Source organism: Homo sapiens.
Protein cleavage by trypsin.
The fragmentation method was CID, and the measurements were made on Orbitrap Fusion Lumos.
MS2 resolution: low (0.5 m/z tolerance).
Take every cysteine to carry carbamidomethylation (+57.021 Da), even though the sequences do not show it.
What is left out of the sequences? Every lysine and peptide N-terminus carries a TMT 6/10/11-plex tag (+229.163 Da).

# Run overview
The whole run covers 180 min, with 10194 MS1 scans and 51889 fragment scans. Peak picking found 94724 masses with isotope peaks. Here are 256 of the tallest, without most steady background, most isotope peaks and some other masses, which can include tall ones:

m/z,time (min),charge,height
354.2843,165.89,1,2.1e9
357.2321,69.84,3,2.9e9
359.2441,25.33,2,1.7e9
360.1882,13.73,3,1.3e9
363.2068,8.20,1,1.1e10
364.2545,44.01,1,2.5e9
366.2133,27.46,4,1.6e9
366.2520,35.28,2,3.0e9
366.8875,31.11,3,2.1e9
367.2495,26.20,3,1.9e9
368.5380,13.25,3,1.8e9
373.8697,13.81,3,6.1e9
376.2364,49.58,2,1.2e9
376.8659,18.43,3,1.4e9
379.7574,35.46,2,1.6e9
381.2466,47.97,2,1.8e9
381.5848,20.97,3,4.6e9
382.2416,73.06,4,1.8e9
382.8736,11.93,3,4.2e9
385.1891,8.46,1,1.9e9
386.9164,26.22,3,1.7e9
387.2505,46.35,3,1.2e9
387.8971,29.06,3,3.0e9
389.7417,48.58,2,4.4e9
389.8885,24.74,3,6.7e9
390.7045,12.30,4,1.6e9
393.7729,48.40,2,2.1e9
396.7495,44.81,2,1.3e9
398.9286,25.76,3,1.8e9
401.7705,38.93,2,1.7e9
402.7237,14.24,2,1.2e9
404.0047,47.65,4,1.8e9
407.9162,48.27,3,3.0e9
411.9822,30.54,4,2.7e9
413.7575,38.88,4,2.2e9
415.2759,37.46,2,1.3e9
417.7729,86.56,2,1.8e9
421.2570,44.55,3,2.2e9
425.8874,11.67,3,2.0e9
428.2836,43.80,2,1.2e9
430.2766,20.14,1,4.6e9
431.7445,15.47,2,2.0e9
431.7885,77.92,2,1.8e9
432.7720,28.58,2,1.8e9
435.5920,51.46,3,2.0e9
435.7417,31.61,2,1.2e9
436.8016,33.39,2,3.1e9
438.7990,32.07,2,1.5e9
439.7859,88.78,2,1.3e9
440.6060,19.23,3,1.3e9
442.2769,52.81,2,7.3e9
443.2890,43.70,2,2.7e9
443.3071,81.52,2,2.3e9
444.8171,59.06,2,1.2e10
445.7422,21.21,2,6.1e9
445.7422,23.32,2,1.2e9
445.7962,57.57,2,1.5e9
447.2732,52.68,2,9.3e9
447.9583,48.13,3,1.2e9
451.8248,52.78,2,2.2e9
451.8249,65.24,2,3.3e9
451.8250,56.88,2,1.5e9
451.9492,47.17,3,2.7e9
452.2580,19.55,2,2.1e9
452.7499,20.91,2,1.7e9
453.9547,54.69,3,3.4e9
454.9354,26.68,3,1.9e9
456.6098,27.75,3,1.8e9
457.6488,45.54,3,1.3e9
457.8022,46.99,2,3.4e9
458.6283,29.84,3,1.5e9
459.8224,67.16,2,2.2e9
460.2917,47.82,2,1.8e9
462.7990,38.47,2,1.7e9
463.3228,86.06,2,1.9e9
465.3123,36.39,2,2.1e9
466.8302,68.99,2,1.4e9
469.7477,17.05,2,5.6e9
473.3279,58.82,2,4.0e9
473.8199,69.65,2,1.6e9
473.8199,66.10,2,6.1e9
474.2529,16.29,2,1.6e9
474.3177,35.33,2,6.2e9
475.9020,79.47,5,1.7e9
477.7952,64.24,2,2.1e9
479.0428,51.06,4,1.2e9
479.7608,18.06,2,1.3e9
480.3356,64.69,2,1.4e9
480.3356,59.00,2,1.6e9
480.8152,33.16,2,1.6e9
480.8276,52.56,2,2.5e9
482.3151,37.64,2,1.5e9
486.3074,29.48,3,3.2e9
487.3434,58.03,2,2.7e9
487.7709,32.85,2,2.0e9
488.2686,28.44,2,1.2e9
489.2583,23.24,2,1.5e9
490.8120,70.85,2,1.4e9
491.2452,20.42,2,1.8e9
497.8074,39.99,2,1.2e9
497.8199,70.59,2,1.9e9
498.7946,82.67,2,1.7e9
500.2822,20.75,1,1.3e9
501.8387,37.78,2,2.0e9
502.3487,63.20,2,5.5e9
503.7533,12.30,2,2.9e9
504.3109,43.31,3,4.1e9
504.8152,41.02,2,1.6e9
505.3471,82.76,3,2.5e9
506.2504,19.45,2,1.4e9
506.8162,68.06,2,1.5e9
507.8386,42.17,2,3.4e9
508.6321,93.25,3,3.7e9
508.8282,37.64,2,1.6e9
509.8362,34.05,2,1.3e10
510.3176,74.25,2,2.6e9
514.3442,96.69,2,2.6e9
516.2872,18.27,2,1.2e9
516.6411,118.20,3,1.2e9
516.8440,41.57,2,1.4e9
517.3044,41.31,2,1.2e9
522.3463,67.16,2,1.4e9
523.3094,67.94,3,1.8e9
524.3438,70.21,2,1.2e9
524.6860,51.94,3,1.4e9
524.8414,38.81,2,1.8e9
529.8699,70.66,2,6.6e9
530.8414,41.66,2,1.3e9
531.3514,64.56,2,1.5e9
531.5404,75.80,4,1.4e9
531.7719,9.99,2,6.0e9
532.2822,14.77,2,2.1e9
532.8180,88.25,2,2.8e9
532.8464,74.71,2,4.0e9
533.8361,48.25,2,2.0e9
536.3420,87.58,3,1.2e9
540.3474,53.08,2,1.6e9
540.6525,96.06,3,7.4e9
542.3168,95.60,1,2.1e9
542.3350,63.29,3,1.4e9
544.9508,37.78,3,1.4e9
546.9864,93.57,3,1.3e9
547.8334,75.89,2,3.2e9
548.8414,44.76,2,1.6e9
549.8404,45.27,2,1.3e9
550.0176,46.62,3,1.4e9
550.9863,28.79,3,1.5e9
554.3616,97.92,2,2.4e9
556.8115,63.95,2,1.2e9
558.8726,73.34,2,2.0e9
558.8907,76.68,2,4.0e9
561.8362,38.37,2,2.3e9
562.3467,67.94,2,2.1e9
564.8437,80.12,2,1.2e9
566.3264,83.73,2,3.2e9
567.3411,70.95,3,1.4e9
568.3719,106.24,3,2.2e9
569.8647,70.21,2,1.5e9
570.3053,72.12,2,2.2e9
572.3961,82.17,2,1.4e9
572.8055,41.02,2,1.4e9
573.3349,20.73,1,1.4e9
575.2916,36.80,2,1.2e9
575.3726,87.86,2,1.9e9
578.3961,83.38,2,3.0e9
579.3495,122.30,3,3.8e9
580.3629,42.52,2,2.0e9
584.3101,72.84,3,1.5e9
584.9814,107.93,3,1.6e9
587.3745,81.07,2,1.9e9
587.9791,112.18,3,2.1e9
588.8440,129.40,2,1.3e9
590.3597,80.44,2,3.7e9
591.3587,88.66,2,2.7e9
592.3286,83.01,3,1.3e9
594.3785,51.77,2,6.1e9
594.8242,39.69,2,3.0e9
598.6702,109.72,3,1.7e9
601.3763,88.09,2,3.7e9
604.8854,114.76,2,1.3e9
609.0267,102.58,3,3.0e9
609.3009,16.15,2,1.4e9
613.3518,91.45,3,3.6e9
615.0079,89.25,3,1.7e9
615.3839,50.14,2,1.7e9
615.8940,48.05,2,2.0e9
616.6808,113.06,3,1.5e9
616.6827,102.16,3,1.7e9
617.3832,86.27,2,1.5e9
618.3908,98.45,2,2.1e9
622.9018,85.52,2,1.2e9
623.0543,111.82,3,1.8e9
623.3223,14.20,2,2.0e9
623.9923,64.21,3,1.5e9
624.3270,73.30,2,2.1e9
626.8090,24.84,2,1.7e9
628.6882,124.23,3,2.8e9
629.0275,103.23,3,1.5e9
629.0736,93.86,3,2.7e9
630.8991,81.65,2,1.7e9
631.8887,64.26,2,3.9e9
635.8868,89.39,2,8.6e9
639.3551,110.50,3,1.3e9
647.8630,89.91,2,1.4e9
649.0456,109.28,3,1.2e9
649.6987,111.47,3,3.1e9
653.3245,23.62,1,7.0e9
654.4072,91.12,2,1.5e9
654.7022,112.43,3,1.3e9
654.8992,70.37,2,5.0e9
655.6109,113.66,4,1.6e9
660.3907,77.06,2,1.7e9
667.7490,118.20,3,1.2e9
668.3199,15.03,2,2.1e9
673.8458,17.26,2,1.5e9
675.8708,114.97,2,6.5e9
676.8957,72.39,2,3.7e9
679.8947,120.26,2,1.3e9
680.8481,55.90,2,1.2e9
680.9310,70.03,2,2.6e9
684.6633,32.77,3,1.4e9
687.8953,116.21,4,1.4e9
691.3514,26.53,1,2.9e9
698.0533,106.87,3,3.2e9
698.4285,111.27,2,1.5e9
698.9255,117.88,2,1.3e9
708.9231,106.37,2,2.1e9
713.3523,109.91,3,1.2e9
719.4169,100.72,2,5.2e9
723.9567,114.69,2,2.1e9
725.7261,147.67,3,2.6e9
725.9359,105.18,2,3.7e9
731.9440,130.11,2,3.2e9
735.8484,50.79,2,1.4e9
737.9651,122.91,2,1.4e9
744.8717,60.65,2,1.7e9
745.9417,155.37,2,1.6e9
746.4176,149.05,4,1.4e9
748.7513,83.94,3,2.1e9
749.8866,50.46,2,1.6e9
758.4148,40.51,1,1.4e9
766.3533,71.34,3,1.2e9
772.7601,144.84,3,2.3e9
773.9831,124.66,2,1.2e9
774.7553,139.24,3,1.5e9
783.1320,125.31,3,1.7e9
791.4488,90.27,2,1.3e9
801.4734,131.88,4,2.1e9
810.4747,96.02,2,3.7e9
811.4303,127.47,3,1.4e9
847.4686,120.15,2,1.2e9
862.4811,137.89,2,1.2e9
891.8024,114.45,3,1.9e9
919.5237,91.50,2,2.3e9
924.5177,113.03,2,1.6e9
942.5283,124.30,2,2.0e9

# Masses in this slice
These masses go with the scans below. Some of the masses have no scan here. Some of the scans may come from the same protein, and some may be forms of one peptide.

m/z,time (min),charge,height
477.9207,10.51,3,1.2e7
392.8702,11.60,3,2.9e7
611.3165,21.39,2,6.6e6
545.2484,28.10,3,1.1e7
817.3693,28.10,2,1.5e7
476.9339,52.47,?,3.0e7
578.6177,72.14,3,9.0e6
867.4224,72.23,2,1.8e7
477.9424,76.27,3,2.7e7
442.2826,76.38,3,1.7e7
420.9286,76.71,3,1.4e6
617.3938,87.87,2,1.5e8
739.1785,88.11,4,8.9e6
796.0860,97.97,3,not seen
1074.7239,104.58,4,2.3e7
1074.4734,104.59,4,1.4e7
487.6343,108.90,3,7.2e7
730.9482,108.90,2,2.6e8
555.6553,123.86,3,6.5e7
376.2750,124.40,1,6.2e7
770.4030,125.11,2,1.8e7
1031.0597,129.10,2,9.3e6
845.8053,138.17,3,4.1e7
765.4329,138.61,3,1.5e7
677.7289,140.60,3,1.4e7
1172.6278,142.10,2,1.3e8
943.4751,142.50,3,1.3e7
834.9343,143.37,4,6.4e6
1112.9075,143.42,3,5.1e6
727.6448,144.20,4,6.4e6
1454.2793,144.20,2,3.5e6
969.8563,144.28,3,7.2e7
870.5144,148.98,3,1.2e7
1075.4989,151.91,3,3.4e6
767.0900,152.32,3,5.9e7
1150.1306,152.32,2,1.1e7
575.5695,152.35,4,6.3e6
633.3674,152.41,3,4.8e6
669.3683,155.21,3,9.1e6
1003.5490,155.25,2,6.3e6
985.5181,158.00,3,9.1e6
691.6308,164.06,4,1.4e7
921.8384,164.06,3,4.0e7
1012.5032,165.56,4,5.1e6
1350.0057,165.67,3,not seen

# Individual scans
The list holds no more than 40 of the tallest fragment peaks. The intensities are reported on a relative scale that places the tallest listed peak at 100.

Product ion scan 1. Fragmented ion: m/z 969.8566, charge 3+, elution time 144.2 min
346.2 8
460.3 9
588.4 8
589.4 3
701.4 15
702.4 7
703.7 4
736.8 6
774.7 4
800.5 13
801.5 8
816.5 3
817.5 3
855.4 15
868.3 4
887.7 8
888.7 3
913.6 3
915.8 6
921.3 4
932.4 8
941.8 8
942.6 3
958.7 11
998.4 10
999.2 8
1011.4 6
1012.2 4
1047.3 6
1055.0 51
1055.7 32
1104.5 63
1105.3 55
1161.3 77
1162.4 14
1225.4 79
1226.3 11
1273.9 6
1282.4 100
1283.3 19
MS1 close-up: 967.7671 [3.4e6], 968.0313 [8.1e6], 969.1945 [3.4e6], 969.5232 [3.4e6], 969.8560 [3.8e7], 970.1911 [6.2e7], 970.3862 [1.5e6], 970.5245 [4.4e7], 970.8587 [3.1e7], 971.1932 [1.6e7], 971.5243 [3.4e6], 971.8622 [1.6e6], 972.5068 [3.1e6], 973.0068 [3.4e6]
Peptide call: NEIMVAPDKDYFLIVIQNPTE [99%]
Ion assignments:
346.2  y3
460.3  y4
588.4  y5
589.4  y5+i
701.4  y6
702.4  y6+i
800.5  y7
801.5  y7+i
816.5  b5
868.3  b11^2
887.7  b6
888.7  b6+i
913.6  y8
941.8  b12^2
998.4  b13^2
1011.4  y15^2
1055.0  b14^2
1104.5  b15^2

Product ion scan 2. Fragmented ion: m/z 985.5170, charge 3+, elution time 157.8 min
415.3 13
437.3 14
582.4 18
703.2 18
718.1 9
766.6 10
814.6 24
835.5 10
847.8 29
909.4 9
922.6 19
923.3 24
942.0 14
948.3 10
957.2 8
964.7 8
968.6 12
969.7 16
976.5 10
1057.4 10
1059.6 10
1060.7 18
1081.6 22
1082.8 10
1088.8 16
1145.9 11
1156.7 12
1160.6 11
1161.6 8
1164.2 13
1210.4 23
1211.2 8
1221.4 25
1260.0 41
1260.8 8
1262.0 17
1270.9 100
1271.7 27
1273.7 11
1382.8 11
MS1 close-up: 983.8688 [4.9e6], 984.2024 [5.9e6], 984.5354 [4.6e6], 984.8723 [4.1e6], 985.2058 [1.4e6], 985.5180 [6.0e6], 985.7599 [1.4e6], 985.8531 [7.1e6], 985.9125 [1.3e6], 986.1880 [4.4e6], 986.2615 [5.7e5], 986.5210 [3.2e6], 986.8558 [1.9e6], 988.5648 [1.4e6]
Peptide call: GPVVPAFALWDGELLTHSGLEVPEGL, carrying a sodium ion in place of a proton (+21.982 Da) at an undetermined site [90%]
Ion assignments:
415.3  y4
582.4  b4
835.5  y8
922.6  y9
968.6  b8
1059.6  y10
1060.7  b18^2
1081.6  b9
1145.9  b20^2
1160.6  y11
1161.6  y11+i
1221.4  b21^2
1270.9  b22^2
1273.7  y12
1382.8  b11

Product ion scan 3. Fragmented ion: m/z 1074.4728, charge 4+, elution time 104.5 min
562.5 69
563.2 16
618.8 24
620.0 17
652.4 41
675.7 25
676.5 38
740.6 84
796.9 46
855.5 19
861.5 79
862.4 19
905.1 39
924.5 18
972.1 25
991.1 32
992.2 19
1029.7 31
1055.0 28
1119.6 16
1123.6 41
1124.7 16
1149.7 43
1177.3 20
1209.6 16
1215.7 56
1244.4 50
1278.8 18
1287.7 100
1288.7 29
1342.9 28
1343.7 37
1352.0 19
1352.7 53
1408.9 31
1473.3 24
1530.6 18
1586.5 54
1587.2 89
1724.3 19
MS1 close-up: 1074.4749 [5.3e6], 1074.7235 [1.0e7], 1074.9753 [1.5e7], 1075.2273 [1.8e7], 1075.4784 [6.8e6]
Peptide call: DLGHPVEEEDELESGDQEDEDDESEDPGKDLDHI [90%]
Ion assignments:
562.5  y8^2
618.8  b9^2
652.4  b4
675.7  b10^2
740.6  b11^2
796.9  b12^2
861.5  b13^2
905.1  b14^2
972.1  y15^2
991.1  b16^2
1029.7  y16^2
1055.0  b17^2
1119.6  b18^2
1123.6  y8
1124.7  y8+i
1177.3  b19^2
1215.7  y19^2
1244.4  y20^2
1278.8  y21-H2O^2
1287.7  y21^2
1342.9  b32^3 or y22-H2O^2
1352.0  y22^2
1408.9  y23^2
1473.3  y24^2
1530.6  y25^2
1724.3  y28^2

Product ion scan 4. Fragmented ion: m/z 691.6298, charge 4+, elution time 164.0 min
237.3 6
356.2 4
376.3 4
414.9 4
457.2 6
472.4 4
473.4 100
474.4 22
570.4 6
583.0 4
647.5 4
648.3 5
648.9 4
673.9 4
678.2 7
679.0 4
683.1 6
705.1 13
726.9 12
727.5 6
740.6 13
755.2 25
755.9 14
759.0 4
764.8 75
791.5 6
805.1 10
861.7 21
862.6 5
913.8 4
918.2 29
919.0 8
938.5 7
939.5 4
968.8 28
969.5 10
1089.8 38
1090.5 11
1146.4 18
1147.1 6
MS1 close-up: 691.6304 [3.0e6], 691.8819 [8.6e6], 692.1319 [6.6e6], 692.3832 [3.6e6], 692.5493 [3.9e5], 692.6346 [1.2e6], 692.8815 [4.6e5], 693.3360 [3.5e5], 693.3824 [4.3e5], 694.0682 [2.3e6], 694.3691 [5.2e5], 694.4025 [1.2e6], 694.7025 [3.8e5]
Peptide call: TMSIEFPEMLAEIITNQIPK [90%]
Ion assignments:
237.3  y2^2
376.3  y1
414.9  y5^2
473.4  y2
474.4  y2+i
705.1  b10^2
740.6  b11^2
791.5  b5
805.1  b12^2
861.7  b13^2
913.8  y14^2
918.2  b14^2
938.5  b6
939.5  b6+i
968.8  b15^2
1089.8  b17^2
1146.4  b18^2

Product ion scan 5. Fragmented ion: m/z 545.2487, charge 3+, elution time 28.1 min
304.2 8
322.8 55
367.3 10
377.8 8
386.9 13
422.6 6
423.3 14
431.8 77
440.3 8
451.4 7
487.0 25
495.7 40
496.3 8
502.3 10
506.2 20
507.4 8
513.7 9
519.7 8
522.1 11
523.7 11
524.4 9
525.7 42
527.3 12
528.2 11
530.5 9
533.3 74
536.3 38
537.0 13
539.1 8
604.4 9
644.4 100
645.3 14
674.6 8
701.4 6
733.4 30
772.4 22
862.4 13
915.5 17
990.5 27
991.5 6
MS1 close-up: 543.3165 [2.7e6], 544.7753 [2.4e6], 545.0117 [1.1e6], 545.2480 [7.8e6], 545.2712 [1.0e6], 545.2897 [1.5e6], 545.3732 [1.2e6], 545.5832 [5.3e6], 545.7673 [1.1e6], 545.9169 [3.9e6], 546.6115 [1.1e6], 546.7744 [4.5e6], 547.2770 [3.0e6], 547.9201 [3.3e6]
Peptide call: MENEEQPQDER [99%]
Ion assignments:
304.2  y2
322.8  y5^2
367.3  b4^2
377.8  y6-H2O^2
386.9  y6^2
422.6  b5-H2O^2
431.8  b5^2
451.4  y7^2
487.0  b6-H2O^2
495.7  b6^2
604.4  b3
644.4  y5
645.3  y5+i
733.4  b4
772.4  y6
862.4  b5
990.5  b6
991.5  b6+i

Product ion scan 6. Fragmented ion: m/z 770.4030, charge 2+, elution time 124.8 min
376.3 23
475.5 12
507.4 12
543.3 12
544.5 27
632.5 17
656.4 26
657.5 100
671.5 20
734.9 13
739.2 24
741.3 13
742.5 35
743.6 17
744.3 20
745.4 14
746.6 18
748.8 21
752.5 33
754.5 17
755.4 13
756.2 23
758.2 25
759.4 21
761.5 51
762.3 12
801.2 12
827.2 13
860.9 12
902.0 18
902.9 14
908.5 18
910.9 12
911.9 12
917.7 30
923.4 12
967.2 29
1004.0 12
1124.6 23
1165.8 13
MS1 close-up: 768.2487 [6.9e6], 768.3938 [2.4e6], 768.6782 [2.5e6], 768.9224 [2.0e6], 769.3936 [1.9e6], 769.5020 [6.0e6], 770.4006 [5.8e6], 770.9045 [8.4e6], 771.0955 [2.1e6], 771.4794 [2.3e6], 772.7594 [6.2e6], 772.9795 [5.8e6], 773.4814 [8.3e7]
Peptide call: WSFEELGSLSR [90%]
Ion assignments:
475.5  a2
632.5  y6 or b3-H2O
908.5  b5
1124.6  y10
1165.8  b8

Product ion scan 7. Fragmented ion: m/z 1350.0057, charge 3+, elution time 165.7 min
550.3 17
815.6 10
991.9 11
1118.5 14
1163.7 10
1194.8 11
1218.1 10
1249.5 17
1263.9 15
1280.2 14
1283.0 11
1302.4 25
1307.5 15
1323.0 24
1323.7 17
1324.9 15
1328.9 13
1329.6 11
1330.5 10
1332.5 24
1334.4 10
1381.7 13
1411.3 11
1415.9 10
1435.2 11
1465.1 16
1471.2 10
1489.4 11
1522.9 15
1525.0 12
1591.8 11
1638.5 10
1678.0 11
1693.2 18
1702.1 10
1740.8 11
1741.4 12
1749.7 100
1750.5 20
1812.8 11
Peptide call: AGPSMQQDFYTVEDLATQLLSSAFVNLNNIPDYR picked at isotope +1 [60%]
Ion assignments:
550.3  y4
1118.5  y9
1415.9  b24^2
1465.1  b25^2
1522.9  y13
1591.8  y14-H2O
1693.2  b29^2
1749.7  b30^2

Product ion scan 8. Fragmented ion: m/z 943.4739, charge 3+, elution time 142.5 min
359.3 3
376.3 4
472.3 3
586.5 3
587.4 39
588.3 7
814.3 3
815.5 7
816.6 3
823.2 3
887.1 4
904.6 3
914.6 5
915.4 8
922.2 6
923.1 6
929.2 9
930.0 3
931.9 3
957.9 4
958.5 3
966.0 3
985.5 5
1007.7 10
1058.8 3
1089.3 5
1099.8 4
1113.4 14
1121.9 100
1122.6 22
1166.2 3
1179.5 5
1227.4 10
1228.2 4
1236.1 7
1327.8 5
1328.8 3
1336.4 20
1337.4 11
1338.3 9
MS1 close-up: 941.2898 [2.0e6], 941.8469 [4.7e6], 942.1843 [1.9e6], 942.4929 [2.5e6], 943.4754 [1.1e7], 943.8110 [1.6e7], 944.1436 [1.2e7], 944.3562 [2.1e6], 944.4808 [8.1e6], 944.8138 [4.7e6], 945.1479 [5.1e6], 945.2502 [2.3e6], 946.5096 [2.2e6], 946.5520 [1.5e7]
Peptide call: no reliable match

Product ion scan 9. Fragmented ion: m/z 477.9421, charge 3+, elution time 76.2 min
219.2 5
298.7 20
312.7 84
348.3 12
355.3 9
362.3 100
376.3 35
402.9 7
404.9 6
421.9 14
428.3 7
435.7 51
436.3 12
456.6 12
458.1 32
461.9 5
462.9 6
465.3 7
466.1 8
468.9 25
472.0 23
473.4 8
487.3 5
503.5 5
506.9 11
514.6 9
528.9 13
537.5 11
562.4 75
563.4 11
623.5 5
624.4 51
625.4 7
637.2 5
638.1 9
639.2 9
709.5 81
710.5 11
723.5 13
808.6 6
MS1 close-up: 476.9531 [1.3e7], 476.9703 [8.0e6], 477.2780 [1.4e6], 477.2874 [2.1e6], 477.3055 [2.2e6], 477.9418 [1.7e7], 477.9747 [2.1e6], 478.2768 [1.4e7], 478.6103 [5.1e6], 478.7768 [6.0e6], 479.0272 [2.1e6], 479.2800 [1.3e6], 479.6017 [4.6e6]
Peptide call: QEHVFWK [99%]
Ion assignments:
312.7  b3^2
355.3  y3^2
362.3  b4^2
376.3  y1
404.9  y4^2
435.7  b5^2
472.0  parent-H2O^3
473.4  y5^2
487.3  b2
528.9  b6^2 or y6-H2O^2
562.4  y2
563.4  y2+i
624.4  b3
625.4  b3+i
709.5  y3
710.5  y3+i
723.5  b4
808.6  y4

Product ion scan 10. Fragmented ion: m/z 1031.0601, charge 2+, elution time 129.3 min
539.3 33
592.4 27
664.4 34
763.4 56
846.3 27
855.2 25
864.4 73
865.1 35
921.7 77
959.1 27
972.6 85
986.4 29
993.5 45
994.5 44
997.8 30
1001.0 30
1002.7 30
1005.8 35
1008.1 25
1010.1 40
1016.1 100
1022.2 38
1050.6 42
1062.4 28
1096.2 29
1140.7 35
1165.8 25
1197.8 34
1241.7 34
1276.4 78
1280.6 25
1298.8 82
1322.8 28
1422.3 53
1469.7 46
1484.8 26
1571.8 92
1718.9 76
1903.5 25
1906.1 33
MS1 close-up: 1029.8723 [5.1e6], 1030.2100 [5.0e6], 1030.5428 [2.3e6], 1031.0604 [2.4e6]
Peptide call: LFSSVTFETVEESK [99%]
Ion assignments:
592.4  y3
664.4  b4
763.4  b5
864.4  b6
921.7  y6
1022.2  parent-H2O^2
1050.6  y7
1140.7  b8
1197.8  y8
1241.7  b9
1280.6  y9-H2O
1298.8  y9
1322.8  b10-H2O
1469.7  b11
1484.8  y11
1571.8  y12
1718.9  y13

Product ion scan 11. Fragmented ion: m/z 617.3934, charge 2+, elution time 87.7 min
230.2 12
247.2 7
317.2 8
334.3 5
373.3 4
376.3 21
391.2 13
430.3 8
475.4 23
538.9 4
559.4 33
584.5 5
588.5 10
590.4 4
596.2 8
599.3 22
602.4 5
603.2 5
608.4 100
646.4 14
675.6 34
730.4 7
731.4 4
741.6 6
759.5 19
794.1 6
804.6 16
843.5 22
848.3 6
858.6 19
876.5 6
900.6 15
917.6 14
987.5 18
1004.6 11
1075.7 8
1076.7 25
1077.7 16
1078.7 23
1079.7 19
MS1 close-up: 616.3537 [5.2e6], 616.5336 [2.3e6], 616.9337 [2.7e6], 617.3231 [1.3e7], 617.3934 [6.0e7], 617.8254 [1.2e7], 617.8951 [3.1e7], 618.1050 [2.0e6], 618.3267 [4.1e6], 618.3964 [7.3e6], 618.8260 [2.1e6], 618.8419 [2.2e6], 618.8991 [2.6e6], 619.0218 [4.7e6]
Peptide call: SLESIVK [99%]
Ion assignments:
317.2  b1
376.3  y1
430.3  b2
475.4  y2
559.4  b3
588.5  y3
608.4  parent-H2O^2
646.4  b4
675.6  y4
741.6  b5-H2O
759.5  b5
804.6  y5
858.6  b6
900.6  y6-NH3
917.6  y6

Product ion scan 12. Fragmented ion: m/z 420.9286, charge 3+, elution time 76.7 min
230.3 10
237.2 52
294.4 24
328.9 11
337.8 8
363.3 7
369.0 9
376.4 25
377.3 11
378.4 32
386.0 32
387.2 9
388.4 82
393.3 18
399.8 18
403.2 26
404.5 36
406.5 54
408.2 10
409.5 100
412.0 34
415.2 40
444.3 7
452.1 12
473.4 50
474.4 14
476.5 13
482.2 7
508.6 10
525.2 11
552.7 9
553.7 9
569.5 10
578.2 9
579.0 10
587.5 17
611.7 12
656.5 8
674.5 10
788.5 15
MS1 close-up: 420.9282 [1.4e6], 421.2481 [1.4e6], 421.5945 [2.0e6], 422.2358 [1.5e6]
Peptide call: MILSNPK [98%]
Ion assignments:
237.2  y2^2
294.4  y3^2 or b3^2
328.9  b4-H2O^2 or y4-H2O^2
337.8  y4^2 or b4^2
376.4  y1
415.2  parent-H2O^3
473.4  y2
569.5  b3-H2O or y3-H2O
587.5  y3 or b3
674.5  y4 or b4
788.5  b5

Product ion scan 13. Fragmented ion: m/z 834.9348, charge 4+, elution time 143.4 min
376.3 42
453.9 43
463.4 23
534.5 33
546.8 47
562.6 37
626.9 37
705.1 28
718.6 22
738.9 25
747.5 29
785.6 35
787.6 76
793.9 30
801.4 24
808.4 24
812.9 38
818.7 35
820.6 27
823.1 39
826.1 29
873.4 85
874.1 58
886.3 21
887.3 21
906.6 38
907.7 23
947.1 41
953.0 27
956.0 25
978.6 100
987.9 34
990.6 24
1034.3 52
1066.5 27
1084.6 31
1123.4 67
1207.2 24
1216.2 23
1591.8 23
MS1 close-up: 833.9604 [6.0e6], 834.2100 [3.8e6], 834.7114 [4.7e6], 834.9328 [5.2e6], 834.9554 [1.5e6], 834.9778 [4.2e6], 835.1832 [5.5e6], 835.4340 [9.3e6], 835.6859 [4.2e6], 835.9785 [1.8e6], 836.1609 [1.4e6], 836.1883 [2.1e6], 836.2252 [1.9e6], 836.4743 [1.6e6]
Peptide call: SIFGSSNNSFSSFPVSSAVLGEPFQASK [90%]
Ion assignments:
376.3  y1
453.9  y6^2
463.4  y2
534.5  y3
546.8  y8^2
808.4  b6
873.4  y15^2
906.6  y6
907.7  y6+i
947.1  y16^2
990.6  y17^2
1034.3  y18^2
1066.5  b19^2
1123.4  b20^2
1207.2  b22-H2O^2
1216.2  b22^2
1591.8  b13

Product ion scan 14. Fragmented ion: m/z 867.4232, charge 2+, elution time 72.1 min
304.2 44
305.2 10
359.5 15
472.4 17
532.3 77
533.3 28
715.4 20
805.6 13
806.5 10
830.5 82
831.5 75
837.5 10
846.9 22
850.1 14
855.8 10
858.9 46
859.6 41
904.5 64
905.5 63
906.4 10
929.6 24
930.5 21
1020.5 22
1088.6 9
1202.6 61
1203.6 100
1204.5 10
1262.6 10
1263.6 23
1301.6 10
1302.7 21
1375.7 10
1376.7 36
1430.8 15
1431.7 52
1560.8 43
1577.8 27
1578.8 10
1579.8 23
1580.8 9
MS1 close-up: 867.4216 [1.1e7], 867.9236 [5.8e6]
Peptide call: ELNEDVSADVEER [99%]
Ion assignments:
304.2  y2
359.5  b1 or y6^2
472.4  b2
532.3  y4
533.3  y4+i
715.4  b4
805.6  y7
830.5  b5
904.5  y8
929.6  b6
1202.6  b9
1262.6  y11
1301.6  b10
1375.7  y12
1430.8  b11

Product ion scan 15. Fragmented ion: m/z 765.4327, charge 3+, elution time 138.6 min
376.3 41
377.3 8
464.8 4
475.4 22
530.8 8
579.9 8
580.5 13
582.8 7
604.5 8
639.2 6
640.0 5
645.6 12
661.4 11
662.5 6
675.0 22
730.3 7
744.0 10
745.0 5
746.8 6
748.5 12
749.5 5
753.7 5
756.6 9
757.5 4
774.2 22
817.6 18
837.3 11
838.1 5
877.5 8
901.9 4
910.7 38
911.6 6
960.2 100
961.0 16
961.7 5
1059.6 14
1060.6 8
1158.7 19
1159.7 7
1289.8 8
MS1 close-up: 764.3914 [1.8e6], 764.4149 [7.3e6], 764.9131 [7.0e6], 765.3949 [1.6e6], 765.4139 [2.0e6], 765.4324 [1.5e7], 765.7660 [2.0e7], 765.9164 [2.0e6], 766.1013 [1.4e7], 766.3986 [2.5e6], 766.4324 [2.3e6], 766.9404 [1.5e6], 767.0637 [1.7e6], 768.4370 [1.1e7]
Peptide call: LALFNSAIVMQESGEVK [99%]
Ion assignments:
376.3  y1
377.3  y1+i
475.4  y2
530.8  b8^2
579.9  b9^2
604.5  y3
645.6  b10^2
661.4  y4
662.5  y4+i
675.0  y10^2
748.5  y5
749.5  y5+i
774.2  b12^2
817.6  b13^2
837.3  b14-H2O^2
877.5  y6
910.7  b15^2
960.2  b16^2
1059.6  b8
1060.6  b8+i
1158.7  b9
1159.7  b9+i
1289.8  b10

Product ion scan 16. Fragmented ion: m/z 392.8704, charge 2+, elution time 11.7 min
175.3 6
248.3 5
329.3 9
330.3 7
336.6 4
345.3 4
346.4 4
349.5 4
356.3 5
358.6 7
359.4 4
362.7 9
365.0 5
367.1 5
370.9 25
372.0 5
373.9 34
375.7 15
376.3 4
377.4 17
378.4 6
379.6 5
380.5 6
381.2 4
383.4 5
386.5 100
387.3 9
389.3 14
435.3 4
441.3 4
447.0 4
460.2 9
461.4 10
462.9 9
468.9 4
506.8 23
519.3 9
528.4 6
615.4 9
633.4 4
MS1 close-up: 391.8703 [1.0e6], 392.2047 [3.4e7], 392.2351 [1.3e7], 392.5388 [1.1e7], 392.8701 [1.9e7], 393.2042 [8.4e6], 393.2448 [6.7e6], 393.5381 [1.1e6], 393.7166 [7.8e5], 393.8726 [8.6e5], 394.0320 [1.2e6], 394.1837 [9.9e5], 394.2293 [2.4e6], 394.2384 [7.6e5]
Peptide call: unknown

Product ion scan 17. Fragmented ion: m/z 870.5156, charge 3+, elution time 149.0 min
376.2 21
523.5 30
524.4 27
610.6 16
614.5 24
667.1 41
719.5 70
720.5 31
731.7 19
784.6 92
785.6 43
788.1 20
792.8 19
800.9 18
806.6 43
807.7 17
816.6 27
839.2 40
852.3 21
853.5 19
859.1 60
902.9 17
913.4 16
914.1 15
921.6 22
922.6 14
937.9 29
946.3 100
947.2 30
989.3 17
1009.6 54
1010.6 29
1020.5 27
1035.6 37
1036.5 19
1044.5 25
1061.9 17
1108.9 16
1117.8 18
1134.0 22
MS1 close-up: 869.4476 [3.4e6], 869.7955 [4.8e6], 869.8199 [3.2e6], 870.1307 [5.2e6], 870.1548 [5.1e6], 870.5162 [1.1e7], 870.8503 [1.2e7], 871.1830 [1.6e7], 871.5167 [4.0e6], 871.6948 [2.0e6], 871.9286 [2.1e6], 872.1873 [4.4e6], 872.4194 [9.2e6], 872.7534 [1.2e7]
Peptide call: SAILGLPQPLLELNDSPVFK [90%]
Ion assignments:
376.2  y1
523.5  y2
610.6  b10^2
614.5  b4
667.1  b11^2
719.5  y4
720.5  y4+i
731.7  b12^2
784.6  b6
785.6  b6+i
788.1  b13^2
800.9  y12^2
806.6  y5
807.7  y5+i
902.9  b15^2
913.4  y14^2
921.6  y6
922.6  y6+i
946.3  b16^2
1009.6  b8
1010.6  b8+i
1035.6  y7
1036.5  y7+i
1044.5  b18^2
1108.9  b19-H2O^2
1117.8  b19^2

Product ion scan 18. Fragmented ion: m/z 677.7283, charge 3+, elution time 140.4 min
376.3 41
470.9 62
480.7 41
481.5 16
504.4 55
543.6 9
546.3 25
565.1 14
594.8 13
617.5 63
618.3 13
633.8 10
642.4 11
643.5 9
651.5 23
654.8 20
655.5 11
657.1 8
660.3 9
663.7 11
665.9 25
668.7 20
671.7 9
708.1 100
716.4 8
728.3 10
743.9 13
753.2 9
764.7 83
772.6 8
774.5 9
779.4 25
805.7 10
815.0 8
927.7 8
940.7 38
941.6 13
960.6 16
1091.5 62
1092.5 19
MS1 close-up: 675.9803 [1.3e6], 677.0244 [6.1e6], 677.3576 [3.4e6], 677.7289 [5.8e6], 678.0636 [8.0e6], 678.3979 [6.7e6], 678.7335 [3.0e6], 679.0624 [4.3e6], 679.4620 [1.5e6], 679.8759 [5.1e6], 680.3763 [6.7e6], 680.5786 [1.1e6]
Peptide call: GATALEMGMPLLLQK [99%]
Ion assignments:
376.3  y1
470.9  y6^2
480.7  b8^2
504.4  y2
546.3  b9^2
565.1  y8^2
594.8  b10^2
617.5  y3
618.3  y3+i
642.4  b11-H2O^2
651.5  b11^2
671.7  parent-H2O^3
708.1  b12^2
764.7  b13^2
772.6  b6
940.7  y6
941.6  y6+i
960.6  b8
1091.5  b9
1092.5  b9+i

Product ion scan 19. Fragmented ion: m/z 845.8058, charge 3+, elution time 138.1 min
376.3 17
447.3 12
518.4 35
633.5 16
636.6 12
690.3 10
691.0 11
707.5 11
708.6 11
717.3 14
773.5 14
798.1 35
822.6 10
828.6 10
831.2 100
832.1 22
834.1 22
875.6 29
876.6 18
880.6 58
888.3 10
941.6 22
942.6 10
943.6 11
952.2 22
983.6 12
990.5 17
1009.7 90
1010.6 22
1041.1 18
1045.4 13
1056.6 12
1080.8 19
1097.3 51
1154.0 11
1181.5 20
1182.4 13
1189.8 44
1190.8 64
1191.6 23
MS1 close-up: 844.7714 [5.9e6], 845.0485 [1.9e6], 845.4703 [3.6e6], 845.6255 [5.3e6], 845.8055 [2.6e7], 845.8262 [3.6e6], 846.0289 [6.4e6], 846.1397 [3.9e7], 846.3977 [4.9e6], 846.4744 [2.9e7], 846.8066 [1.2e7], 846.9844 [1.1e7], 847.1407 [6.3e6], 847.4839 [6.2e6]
Peptide call: ILNNSGLPITSAIDLEDAAK, carrying a sodium ion in place of a proton (+21.982 Da) at an undetermined site [40%]
Ion assignments:
376.3  y1
447.3  y2
518.4  y3
633.5  y4
798.1  y13^2
828.6  b6
831.2  b14^2
875.6  y6
876.6  y6+i
941.6  b7
942.6  b7+i
952.2  b16^2
983.6  y17^2
1009.7  b17^2
1045.4  b18^2
1080.8  b19^2
1097.3  y19^2

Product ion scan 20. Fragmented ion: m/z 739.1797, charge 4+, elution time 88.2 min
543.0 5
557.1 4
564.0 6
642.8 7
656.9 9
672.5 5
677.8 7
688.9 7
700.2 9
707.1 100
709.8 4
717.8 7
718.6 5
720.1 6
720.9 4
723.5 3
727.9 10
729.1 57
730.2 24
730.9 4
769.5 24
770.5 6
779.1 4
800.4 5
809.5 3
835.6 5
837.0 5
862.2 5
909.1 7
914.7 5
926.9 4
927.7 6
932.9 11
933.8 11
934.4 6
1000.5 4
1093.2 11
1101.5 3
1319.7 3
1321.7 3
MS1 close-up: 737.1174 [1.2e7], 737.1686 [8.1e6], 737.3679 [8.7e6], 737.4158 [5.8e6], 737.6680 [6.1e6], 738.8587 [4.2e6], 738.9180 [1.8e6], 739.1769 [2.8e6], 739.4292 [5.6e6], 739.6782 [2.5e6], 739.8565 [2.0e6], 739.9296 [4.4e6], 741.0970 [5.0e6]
Peptide call: AAPKEEAEAMNNLKPPQAK [99%]
Ion assignments:
543.0  b6^2
564.0  y6^2
642.8  b8^2
672.5  y4
729.1  b14^3
769.5  y5
770.5  y5+i
809.5  b4-NH3
835.6  y11^2
914.7  b13^2
1093.2  b14^2

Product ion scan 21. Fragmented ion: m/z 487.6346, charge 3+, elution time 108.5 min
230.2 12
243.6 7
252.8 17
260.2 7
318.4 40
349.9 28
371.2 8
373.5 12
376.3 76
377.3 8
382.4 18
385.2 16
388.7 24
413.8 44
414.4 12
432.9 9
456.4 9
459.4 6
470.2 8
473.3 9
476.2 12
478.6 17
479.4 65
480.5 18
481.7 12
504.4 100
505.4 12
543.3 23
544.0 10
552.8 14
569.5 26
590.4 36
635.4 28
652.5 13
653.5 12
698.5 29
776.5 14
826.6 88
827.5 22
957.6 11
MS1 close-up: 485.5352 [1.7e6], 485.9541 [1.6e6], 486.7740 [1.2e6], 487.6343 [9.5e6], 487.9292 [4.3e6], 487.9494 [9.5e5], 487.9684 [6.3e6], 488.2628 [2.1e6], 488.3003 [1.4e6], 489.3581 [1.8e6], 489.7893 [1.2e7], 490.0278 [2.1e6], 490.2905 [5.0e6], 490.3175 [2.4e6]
Peptide call: LILEQMQK [99%]
Ion assignments:
252.8  y2^2
318.4  y3^2
349.9  b4^2
376.3  y1
377.3  y1+i
382.4  y4^2
413.8  b5^2
456.4  b2
479.4  b6^2
504.4  y2
505.4  y2+i
543.3  b7^2
569.5  b3
635.4  y3
698.5  b4
826.6  b5
827.5  b5+i
957.6  b6

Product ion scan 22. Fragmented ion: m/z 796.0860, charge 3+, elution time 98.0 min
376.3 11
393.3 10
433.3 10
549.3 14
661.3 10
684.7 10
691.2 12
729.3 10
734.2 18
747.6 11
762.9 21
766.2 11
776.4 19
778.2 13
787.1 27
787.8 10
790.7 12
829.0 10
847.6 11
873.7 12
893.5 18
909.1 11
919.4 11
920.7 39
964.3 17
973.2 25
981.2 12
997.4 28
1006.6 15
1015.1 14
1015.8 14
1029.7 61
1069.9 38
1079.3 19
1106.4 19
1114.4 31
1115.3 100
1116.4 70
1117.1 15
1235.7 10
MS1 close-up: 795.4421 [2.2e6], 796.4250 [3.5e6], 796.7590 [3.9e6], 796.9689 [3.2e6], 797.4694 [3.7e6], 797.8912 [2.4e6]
Peptide call: VIQCYIQYGNEEQRK [90%]
Ion assignments:
376.3  y1
691.2  y9^2
747.6  y10^2
829.0  y11^2
893.5  b5
909.1  y12^2
973.2  y13^2
1006.6  b6
1029.7  y14^2

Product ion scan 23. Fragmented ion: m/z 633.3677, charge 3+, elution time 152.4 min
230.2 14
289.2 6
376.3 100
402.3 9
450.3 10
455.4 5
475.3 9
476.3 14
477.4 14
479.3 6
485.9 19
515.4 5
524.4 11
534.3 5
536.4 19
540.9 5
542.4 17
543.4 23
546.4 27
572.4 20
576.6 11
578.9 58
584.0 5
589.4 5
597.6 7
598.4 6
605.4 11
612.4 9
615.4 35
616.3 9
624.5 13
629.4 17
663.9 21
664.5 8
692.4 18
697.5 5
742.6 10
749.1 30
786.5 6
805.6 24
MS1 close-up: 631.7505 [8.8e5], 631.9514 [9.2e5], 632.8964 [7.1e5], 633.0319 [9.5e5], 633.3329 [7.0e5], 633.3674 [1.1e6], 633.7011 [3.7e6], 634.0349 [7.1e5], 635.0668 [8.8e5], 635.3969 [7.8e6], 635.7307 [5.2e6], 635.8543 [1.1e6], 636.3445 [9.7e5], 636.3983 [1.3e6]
Peptide call: LLNSELADALGGLLNR [90%]
Ion assignments:
289.2  y2
402.3  y3
515.4  y4
534.3  b8-H2O^2
542.4  a3
543.4  b8^2
572.4  y5
578.9  b9^2
612.4  y6-NH3 or y12-H2O^2
629.4  y6
663.9  b11^2
692.4  b12^2
742.6  y7
749.1  b13^2
786.5  b5
805.6  b14^2

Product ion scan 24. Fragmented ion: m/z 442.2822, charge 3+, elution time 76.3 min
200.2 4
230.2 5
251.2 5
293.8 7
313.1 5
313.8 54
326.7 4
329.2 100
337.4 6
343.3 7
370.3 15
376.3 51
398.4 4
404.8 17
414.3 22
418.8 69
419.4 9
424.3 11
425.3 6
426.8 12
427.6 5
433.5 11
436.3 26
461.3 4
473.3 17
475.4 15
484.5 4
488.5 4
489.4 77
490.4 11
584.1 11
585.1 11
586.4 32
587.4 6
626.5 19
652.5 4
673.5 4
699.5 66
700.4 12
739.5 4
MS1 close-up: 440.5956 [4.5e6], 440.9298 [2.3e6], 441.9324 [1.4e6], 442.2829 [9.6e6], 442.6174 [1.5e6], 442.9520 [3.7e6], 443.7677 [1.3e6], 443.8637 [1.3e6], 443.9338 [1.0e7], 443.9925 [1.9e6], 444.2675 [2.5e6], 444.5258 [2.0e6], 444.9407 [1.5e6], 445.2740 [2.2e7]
Peptide call: NEILHLK [50%]; NELLHLK [50%]
The I/L forms fit the peaks equally well.
Ion assignments (first sequence):
313.8  y3^2
370.3  y4^2
376.3  y1
418.8  b5^2
426.8  y5^2
436.3  parent-H2O^3
473.3  b2
475.4  b6^2
489.4  y2
490.4  y2+i
586.4  b3
587.4  b3+i
626.5  y3
699.5  b4
700.4  b4+i
739.5  y4

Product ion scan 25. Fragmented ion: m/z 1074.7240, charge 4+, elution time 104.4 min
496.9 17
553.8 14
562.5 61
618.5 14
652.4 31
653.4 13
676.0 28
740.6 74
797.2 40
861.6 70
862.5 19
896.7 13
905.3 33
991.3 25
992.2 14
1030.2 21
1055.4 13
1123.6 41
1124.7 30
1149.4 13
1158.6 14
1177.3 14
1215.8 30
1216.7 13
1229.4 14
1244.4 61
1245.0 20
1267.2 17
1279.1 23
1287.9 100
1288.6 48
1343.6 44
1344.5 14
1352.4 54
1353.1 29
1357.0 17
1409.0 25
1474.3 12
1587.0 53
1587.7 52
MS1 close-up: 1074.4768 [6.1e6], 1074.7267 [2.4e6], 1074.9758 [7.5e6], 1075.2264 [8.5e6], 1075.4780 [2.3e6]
Peptide call: DLGHPVEEEDELESGDQEDEDDESEDPGKDLDHI picked at isotope +1 [55%]; DLGHPVEEEDELESGDQ[Deamidated]EDEDDESEDPGKDLDHI [30%]
Either deamidation, or the instrument picked a heavier isotope.
Ion assignments (first sequence):
553.8  b8^2
562.5  y8^2
618.5  b9^2
652.4  b4
653.4  b4+i
676.0  b10^2
740.6  b11^2
797.2  b12^2
861.6  b13^2
905.3  b14^2
991.3  b16^2
1055.4  b17^2
1123.6  y8
1124.7  y8+i
1177.3  b19^2
1215.8  y19^2
1244.4  y20^2
1267.2  b30^3
1287.9  y21^2
1352.4  y22^2
1357.0  b22^2
1409.0  y23^2
1587.0  b26^2

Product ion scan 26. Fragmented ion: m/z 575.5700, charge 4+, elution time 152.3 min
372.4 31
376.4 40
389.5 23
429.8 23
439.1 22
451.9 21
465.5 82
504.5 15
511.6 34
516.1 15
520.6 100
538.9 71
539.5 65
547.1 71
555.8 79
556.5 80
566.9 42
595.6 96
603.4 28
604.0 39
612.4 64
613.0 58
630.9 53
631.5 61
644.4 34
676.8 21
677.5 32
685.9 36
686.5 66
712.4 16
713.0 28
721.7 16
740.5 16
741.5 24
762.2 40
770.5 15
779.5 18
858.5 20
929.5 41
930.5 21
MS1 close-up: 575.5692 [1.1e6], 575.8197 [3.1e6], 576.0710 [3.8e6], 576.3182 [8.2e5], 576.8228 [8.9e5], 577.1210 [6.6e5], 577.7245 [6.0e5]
Peptide call: VLSDVDAFIAYVGTDQK [99%]
Ion assignments:
376.4  y1
389.5  y5^2
439.1  y6^2
504.5  y2
538.9  b8^2
555.8  y8^2
595.6  b9^2
603.4  y9-H2O^2
612.4  y9^2
630.9  b10^2
644.4  b4
685.9  y10^2
712.4  b11^2 or y11-H2O^2
721.7  y11^2
762.2  b12^2
858.5  b6
929.5  b7 or y15^2

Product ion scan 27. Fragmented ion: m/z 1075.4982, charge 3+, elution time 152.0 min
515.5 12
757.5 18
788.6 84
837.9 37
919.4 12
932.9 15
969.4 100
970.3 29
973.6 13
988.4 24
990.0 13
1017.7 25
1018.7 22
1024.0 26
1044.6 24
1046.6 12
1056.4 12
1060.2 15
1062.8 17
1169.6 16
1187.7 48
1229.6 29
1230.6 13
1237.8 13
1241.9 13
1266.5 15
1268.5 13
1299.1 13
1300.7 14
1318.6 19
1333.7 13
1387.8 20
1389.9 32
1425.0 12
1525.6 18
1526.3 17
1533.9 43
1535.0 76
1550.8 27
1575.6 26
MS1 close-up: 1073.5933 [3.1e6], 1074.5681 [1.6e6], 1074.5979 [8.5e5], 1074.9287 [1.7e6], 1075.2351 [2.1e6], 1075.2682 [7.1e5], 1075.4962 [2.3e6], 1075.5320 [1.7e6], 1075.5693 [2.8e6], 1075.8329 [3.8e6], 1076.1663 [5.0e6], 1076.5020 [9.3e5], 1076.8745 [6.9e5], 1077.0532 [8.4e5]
Peptide call: SYDSGSFTIMQEVYSAFLPDGCDHLR [90%]
Ion assignments:
757.5  y6
788.6  b12^2
837.9  b13^2
919.4  b14^2
969.4  y8
970.3  y8+i
973.6  b7
1046.6  a8
1169.6  b9-H2O
1187.7  b9
1229.6  y10
1230.6  y10+i
1300.7  y11
1318.6  b10
1387.8  y12
1525.6  b25^2
1550.8  y13
1575.6  b12

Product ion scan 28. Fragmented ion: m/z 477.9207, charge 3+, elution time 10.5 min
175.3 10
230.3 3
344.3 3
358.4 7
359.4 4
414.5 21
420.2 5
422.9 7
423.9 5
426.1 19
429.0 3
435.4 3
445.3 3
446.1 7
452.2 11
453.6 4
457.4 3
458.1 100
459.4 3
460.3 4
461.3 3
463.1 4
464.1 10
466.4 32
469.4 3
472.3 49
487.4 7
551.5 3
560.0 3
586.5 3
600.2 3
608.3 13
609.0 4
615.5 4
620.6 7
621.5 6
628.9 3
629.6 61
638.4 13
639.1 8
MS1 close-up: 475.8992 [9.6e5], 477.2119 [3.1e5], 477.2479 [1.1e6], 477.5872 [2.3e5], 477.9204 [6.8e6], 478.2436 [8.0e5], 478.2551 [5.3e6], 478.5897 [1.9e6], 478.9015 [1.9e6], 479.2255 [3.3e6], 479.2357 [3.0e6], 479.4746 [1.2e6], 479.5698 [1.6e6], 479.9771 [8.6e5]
Peptide call: AREEEEQRR [99%]
Ion assignments:
175.3  y1
457.4  b2
472.3  parent-H2O^3
487.4  b6^2
551.5  b7^2
586.5  b3
629.6  b8^2

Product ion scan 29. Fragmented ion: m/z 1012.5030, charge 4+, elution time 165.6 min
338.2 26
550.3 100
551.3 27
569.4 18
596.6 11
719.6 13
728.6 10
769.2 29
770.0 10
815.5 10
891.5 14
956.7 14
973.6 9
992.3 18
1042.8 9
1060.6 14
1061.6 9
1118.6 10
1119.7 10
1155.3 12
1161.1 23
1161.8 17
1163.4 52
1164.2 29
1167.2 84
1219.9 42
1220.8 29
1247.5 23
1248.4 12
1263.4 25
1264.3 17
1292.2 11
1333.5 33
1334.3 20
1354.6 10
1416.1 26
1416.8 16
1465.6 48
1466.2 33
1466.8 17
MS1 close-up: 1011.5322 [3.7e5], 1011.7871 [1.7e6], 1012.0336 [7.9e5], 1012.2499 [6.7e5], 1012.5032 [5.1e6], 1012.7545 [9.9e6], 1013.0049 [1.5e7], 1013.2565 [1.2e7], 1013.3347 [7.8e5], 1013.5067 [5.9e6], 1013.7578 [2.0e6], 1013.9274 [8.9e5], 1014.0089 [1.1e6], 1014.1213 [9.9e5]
Peptide call: AGPSMQQDFYTVEDLATQLLSSAFVNLNNIPDYR [60%]
Ion assignments:
338.2  y2
550.3  y4
551.3  y4+i
891.5  y7
973.6  y17-H2O^2
1042.8  b17^2
1118.6  y9
1163.4  b19^2
1219.9  b20^2
1247.5  y22^2
1263.4  b21^2
1333.5  b23-H2O^2
1354.6  b10
1416.1  b24^2
1465.6  b25^2

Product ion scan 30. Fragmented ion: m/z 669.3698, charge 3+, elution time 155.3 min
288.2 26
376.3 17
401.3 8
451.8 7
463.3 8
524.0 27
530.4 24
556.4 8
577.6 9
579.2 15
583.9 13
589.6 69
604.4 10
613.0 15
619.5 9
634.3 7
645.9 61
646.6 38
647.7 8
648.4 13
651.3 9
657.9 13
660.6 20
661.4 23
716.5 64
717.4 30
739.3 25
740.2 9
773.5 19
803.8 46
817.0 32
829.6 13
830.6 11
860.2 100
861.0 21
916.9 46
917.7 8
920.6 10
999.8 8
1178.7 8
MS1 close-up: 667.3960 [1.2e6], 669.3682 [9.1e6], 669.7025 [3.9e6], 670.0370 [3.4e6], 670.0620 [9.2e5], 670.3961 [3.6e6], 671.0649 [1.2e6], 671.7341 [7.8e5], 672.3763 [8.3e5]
Peptide call: QTCSTLSGLLWELIR [90%]
Ion assignments:
288.2  y2
401.3  y3
524.0  b8-H2O^2
530.4  y4
589.6  b9^2
619.5  b3
645.9  b10^2
651.3  y11^2
716.5  y5
717.4  y5+i
739.3  b11^2
803.8  b12^2
829.6  y6
860.2  b13^2
916.9  b14^2
920.6  b6
999.8  y8

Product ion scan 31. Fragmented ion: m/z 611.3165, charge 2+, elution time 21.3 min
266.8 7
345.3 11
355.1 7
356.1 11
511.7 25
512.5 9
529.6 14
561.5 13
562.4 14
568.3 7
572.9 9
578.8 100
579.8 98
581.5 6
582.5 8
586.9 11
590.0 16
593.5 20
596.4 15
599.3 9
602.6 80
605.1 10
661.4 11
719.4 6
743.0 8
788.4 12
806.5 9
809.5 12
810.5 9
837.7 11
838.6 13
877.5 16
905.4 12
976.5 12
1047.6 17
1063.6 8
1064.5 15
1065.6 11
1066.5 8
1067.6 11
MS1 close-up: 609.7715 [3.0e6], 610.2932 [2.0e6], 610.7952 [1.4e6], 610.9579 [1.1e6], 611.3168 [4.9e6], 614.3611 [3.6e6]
Peptide call: DSEASSVAAR [99%]
Ion assignments:
345.3  b1
602.6  parent-H2O^2
661.4  y7
719.4  b5
788.4  b6-H2O
806.5  b6
877.5  y9
905.4  b7
976.5  b8
1047.6  b9

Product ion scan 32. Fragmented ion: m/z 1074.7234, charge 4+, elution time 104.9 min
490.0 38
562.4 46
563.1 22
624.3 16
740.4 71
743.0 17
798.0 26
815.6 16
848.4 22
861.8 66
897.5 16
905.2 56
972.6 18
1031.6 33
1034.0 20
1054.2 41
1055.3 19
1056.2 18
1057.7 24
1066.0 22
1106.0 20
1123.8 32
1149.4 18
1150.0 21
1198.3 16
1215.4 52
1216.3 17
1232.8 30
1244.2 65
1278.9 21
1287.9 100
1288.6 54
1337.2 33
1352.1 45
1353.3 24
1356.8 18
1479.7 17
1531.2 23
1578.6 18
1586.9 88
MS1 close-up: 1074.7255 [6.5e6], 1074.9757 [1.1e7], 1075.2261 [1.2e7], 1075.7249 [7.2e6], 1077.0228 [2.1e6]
Peptide call: DLGHPVEEEDELESGDQEDEDDESEDPGKDLDHI picked at isotope +1 [85%]
Ion assignments:
562.4  y8^2
624.3  a4
740.4  b11^2
848.4  b6
861.8  b13^2
905.2  b14^2
1123.8  y8
1150.0  y28^3
1215.4  y19^2 or y30^3
1232.8  b20-H2O^2
1244.2  y20^2
1287.9  y21^2
1352.1  y22^2
1356.8  b22^2
1479.7  b11
1586.9  b26^2

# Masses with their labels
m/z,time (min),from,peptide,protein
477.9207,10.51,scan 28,AREEEEQRR,NEXN
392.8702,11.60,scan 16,unknown,-
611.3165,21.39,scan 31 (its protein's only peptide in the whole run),DSEASSVAAR,CIC (rests on one peptide)
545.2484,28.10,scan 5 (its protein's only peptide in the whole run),MENEEQPQDER,TCEAL4 (rests on one peptide)
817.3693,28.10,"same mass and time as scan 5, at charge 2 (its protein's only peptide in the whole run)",MENEEQPQDER,TCEAL4 (rests on one peptide)
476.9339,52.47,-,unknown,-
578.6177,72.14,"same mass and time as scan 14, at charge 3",ELNEDVSADVEER,GEMIN5
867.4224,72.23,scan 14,ELNEDVSADVEER,GEMIN5
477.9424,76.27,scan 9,QEHVFWK,MCM3AP
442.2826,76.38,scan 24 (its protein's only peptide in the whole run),NEILHLK (I or L uncertain),C2CD6 (or a close relative) (rests on one peptide)
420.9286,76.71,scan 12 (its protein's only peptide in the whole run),MILSNPK,NAA16 (rests on one peptide)
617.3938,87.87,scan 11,SLESIVK,RIF1
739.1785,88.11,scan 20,AAPKEEAEAMNNLKPPQAK,C2orf49
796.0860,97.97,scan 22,VIQCYIQYGNEEQRK,PUM3
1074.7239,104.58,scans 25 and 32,DLGHPVEEEDELESGDQEDEDDESEDPGKDLDHI picked at isotope +1,USO1
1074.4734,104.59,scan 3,DLGHPVEEEDELESGDQEDEDDESEDPGKDLDHI,USO1
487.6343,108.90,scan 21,LILEQMQK,STIP1
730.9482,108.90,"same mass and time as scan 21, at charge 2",LILEQMQK,STIP1
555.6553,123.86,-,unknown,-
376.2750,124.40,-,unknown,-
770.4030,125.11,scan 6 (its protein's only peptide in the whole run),WSFEELGSLSR,ACSM3 (rests on one peptide)
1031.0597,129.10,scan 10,LFSSVTFETVEESK,XPO5
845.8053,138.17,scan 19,ILNNSGLPITSAIDLEDAAK with a sodium ion in place of a proton (+21.982 Da) (unlocalised) (only a guess),"SUCLG2, if the peptide is right"
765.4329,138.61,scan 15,LALFNSAIVMQESGEVK,TMTC3
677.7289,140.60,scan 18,GATALEMGMPLLLQK,RIF1
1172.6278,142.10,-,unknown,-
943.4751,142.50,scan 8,unknown,-
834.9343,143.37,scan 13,SIFGSSNNSFSSFPVSSAVLGEPFQASK,MCM3AP
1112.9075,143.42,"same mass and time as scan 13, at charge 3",SIFGSSNNSFSSFPVSSAVLGEPFQASK,MCM3AP
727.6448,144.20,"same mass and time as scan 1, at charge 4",NEIMVAPDKDYFLIVIQNPTE,DYNLRB1
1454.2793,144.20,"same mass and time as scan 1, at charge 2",NEIMVAPDKDYFLIVIQNPTE,DYNLRB1
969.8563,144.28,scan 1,NEIMVAPDKDYFLIVIQNPTE,DYNLRB1
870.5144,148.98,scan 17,SAILGLPQPLLELNDSPVFK,XPO5
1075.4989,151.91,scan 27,SYDSGSFTIMQEVYSAFLPDGCDHLR,GEMIN5
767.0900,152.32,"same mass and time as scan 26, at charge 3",VLSDVDAFIAYVGTDQK,XPO5
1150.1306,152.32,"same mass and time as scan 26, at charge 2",VLSDVDAFIAYVGTDQK,XPO5
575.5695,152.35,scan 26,VLSDVDAFIAYVGTDQK,XPO5
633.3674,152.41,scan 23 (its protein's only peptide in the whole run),LLNSELADALGGLLNR,MARS2 (rests on one peptide)
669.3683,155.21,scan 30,QTCSTLSGLLWELIR,ASL
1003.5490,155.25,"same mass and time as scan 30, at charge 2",QTCSTLSGLLWELIR,ASL
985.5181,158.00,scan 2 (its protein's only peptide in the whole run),"GPVVPAFALWDGELLTHSGLEVPEGL, carrying a sodium ion in place of a proton (+21.982 Da) at an undetermined site",SPRYD4 (rests on one peptide)
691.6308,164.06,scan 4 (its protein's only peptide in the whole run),TMSIEFPEMLAEIITNQIPK,NR3C1 (rests on one peptide)
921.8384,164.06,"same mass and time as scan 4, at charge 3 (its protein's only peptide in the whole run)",TMSIEFPEMLAEIITNQIPK,NR3C1 (rests on one peptide)
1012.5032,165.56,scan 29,AGPSMQQDFYTVEDLATQLLSSAFVNLNNIPDYR (uncertain),"XPO5, if the peptide is right"
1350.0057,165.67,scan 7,AGPSMQQDFYTVEDLATQLLSSAFVNLNNIPDYR picked at isotope +1 (uncertain),"XPO5, if the peptide is right"

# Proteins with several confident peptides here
- Scans 9 and 13: 2 peptides of Germinal-center associated nuclear protein (MCM3AP, O60318). These scans cover residues 240-267 and 1355-1361 of its 1980 residues.
- Scans 10, 17 and 26: 3 peptides of Exportin-5 (XPO5, Q9HAV4). These scans cover residues 577-590, 688-704 and 811-830 of its 1204 residues. Scans 7 and 29 may belong here too.
- Scans 11 and 18: 2 peptides of Telomere-associated protein RIF1 (RIF1, Q5UIP0). These scans cover residues 203-217 and 533-539 of its 2472 residues.
- Scans 14 and 27: 2 peptides of Gem-associated protein 5 (GEMIN5, Q8TEQ6). These scans cover residues 878-890 and 1234-1259 of its 1508 residues.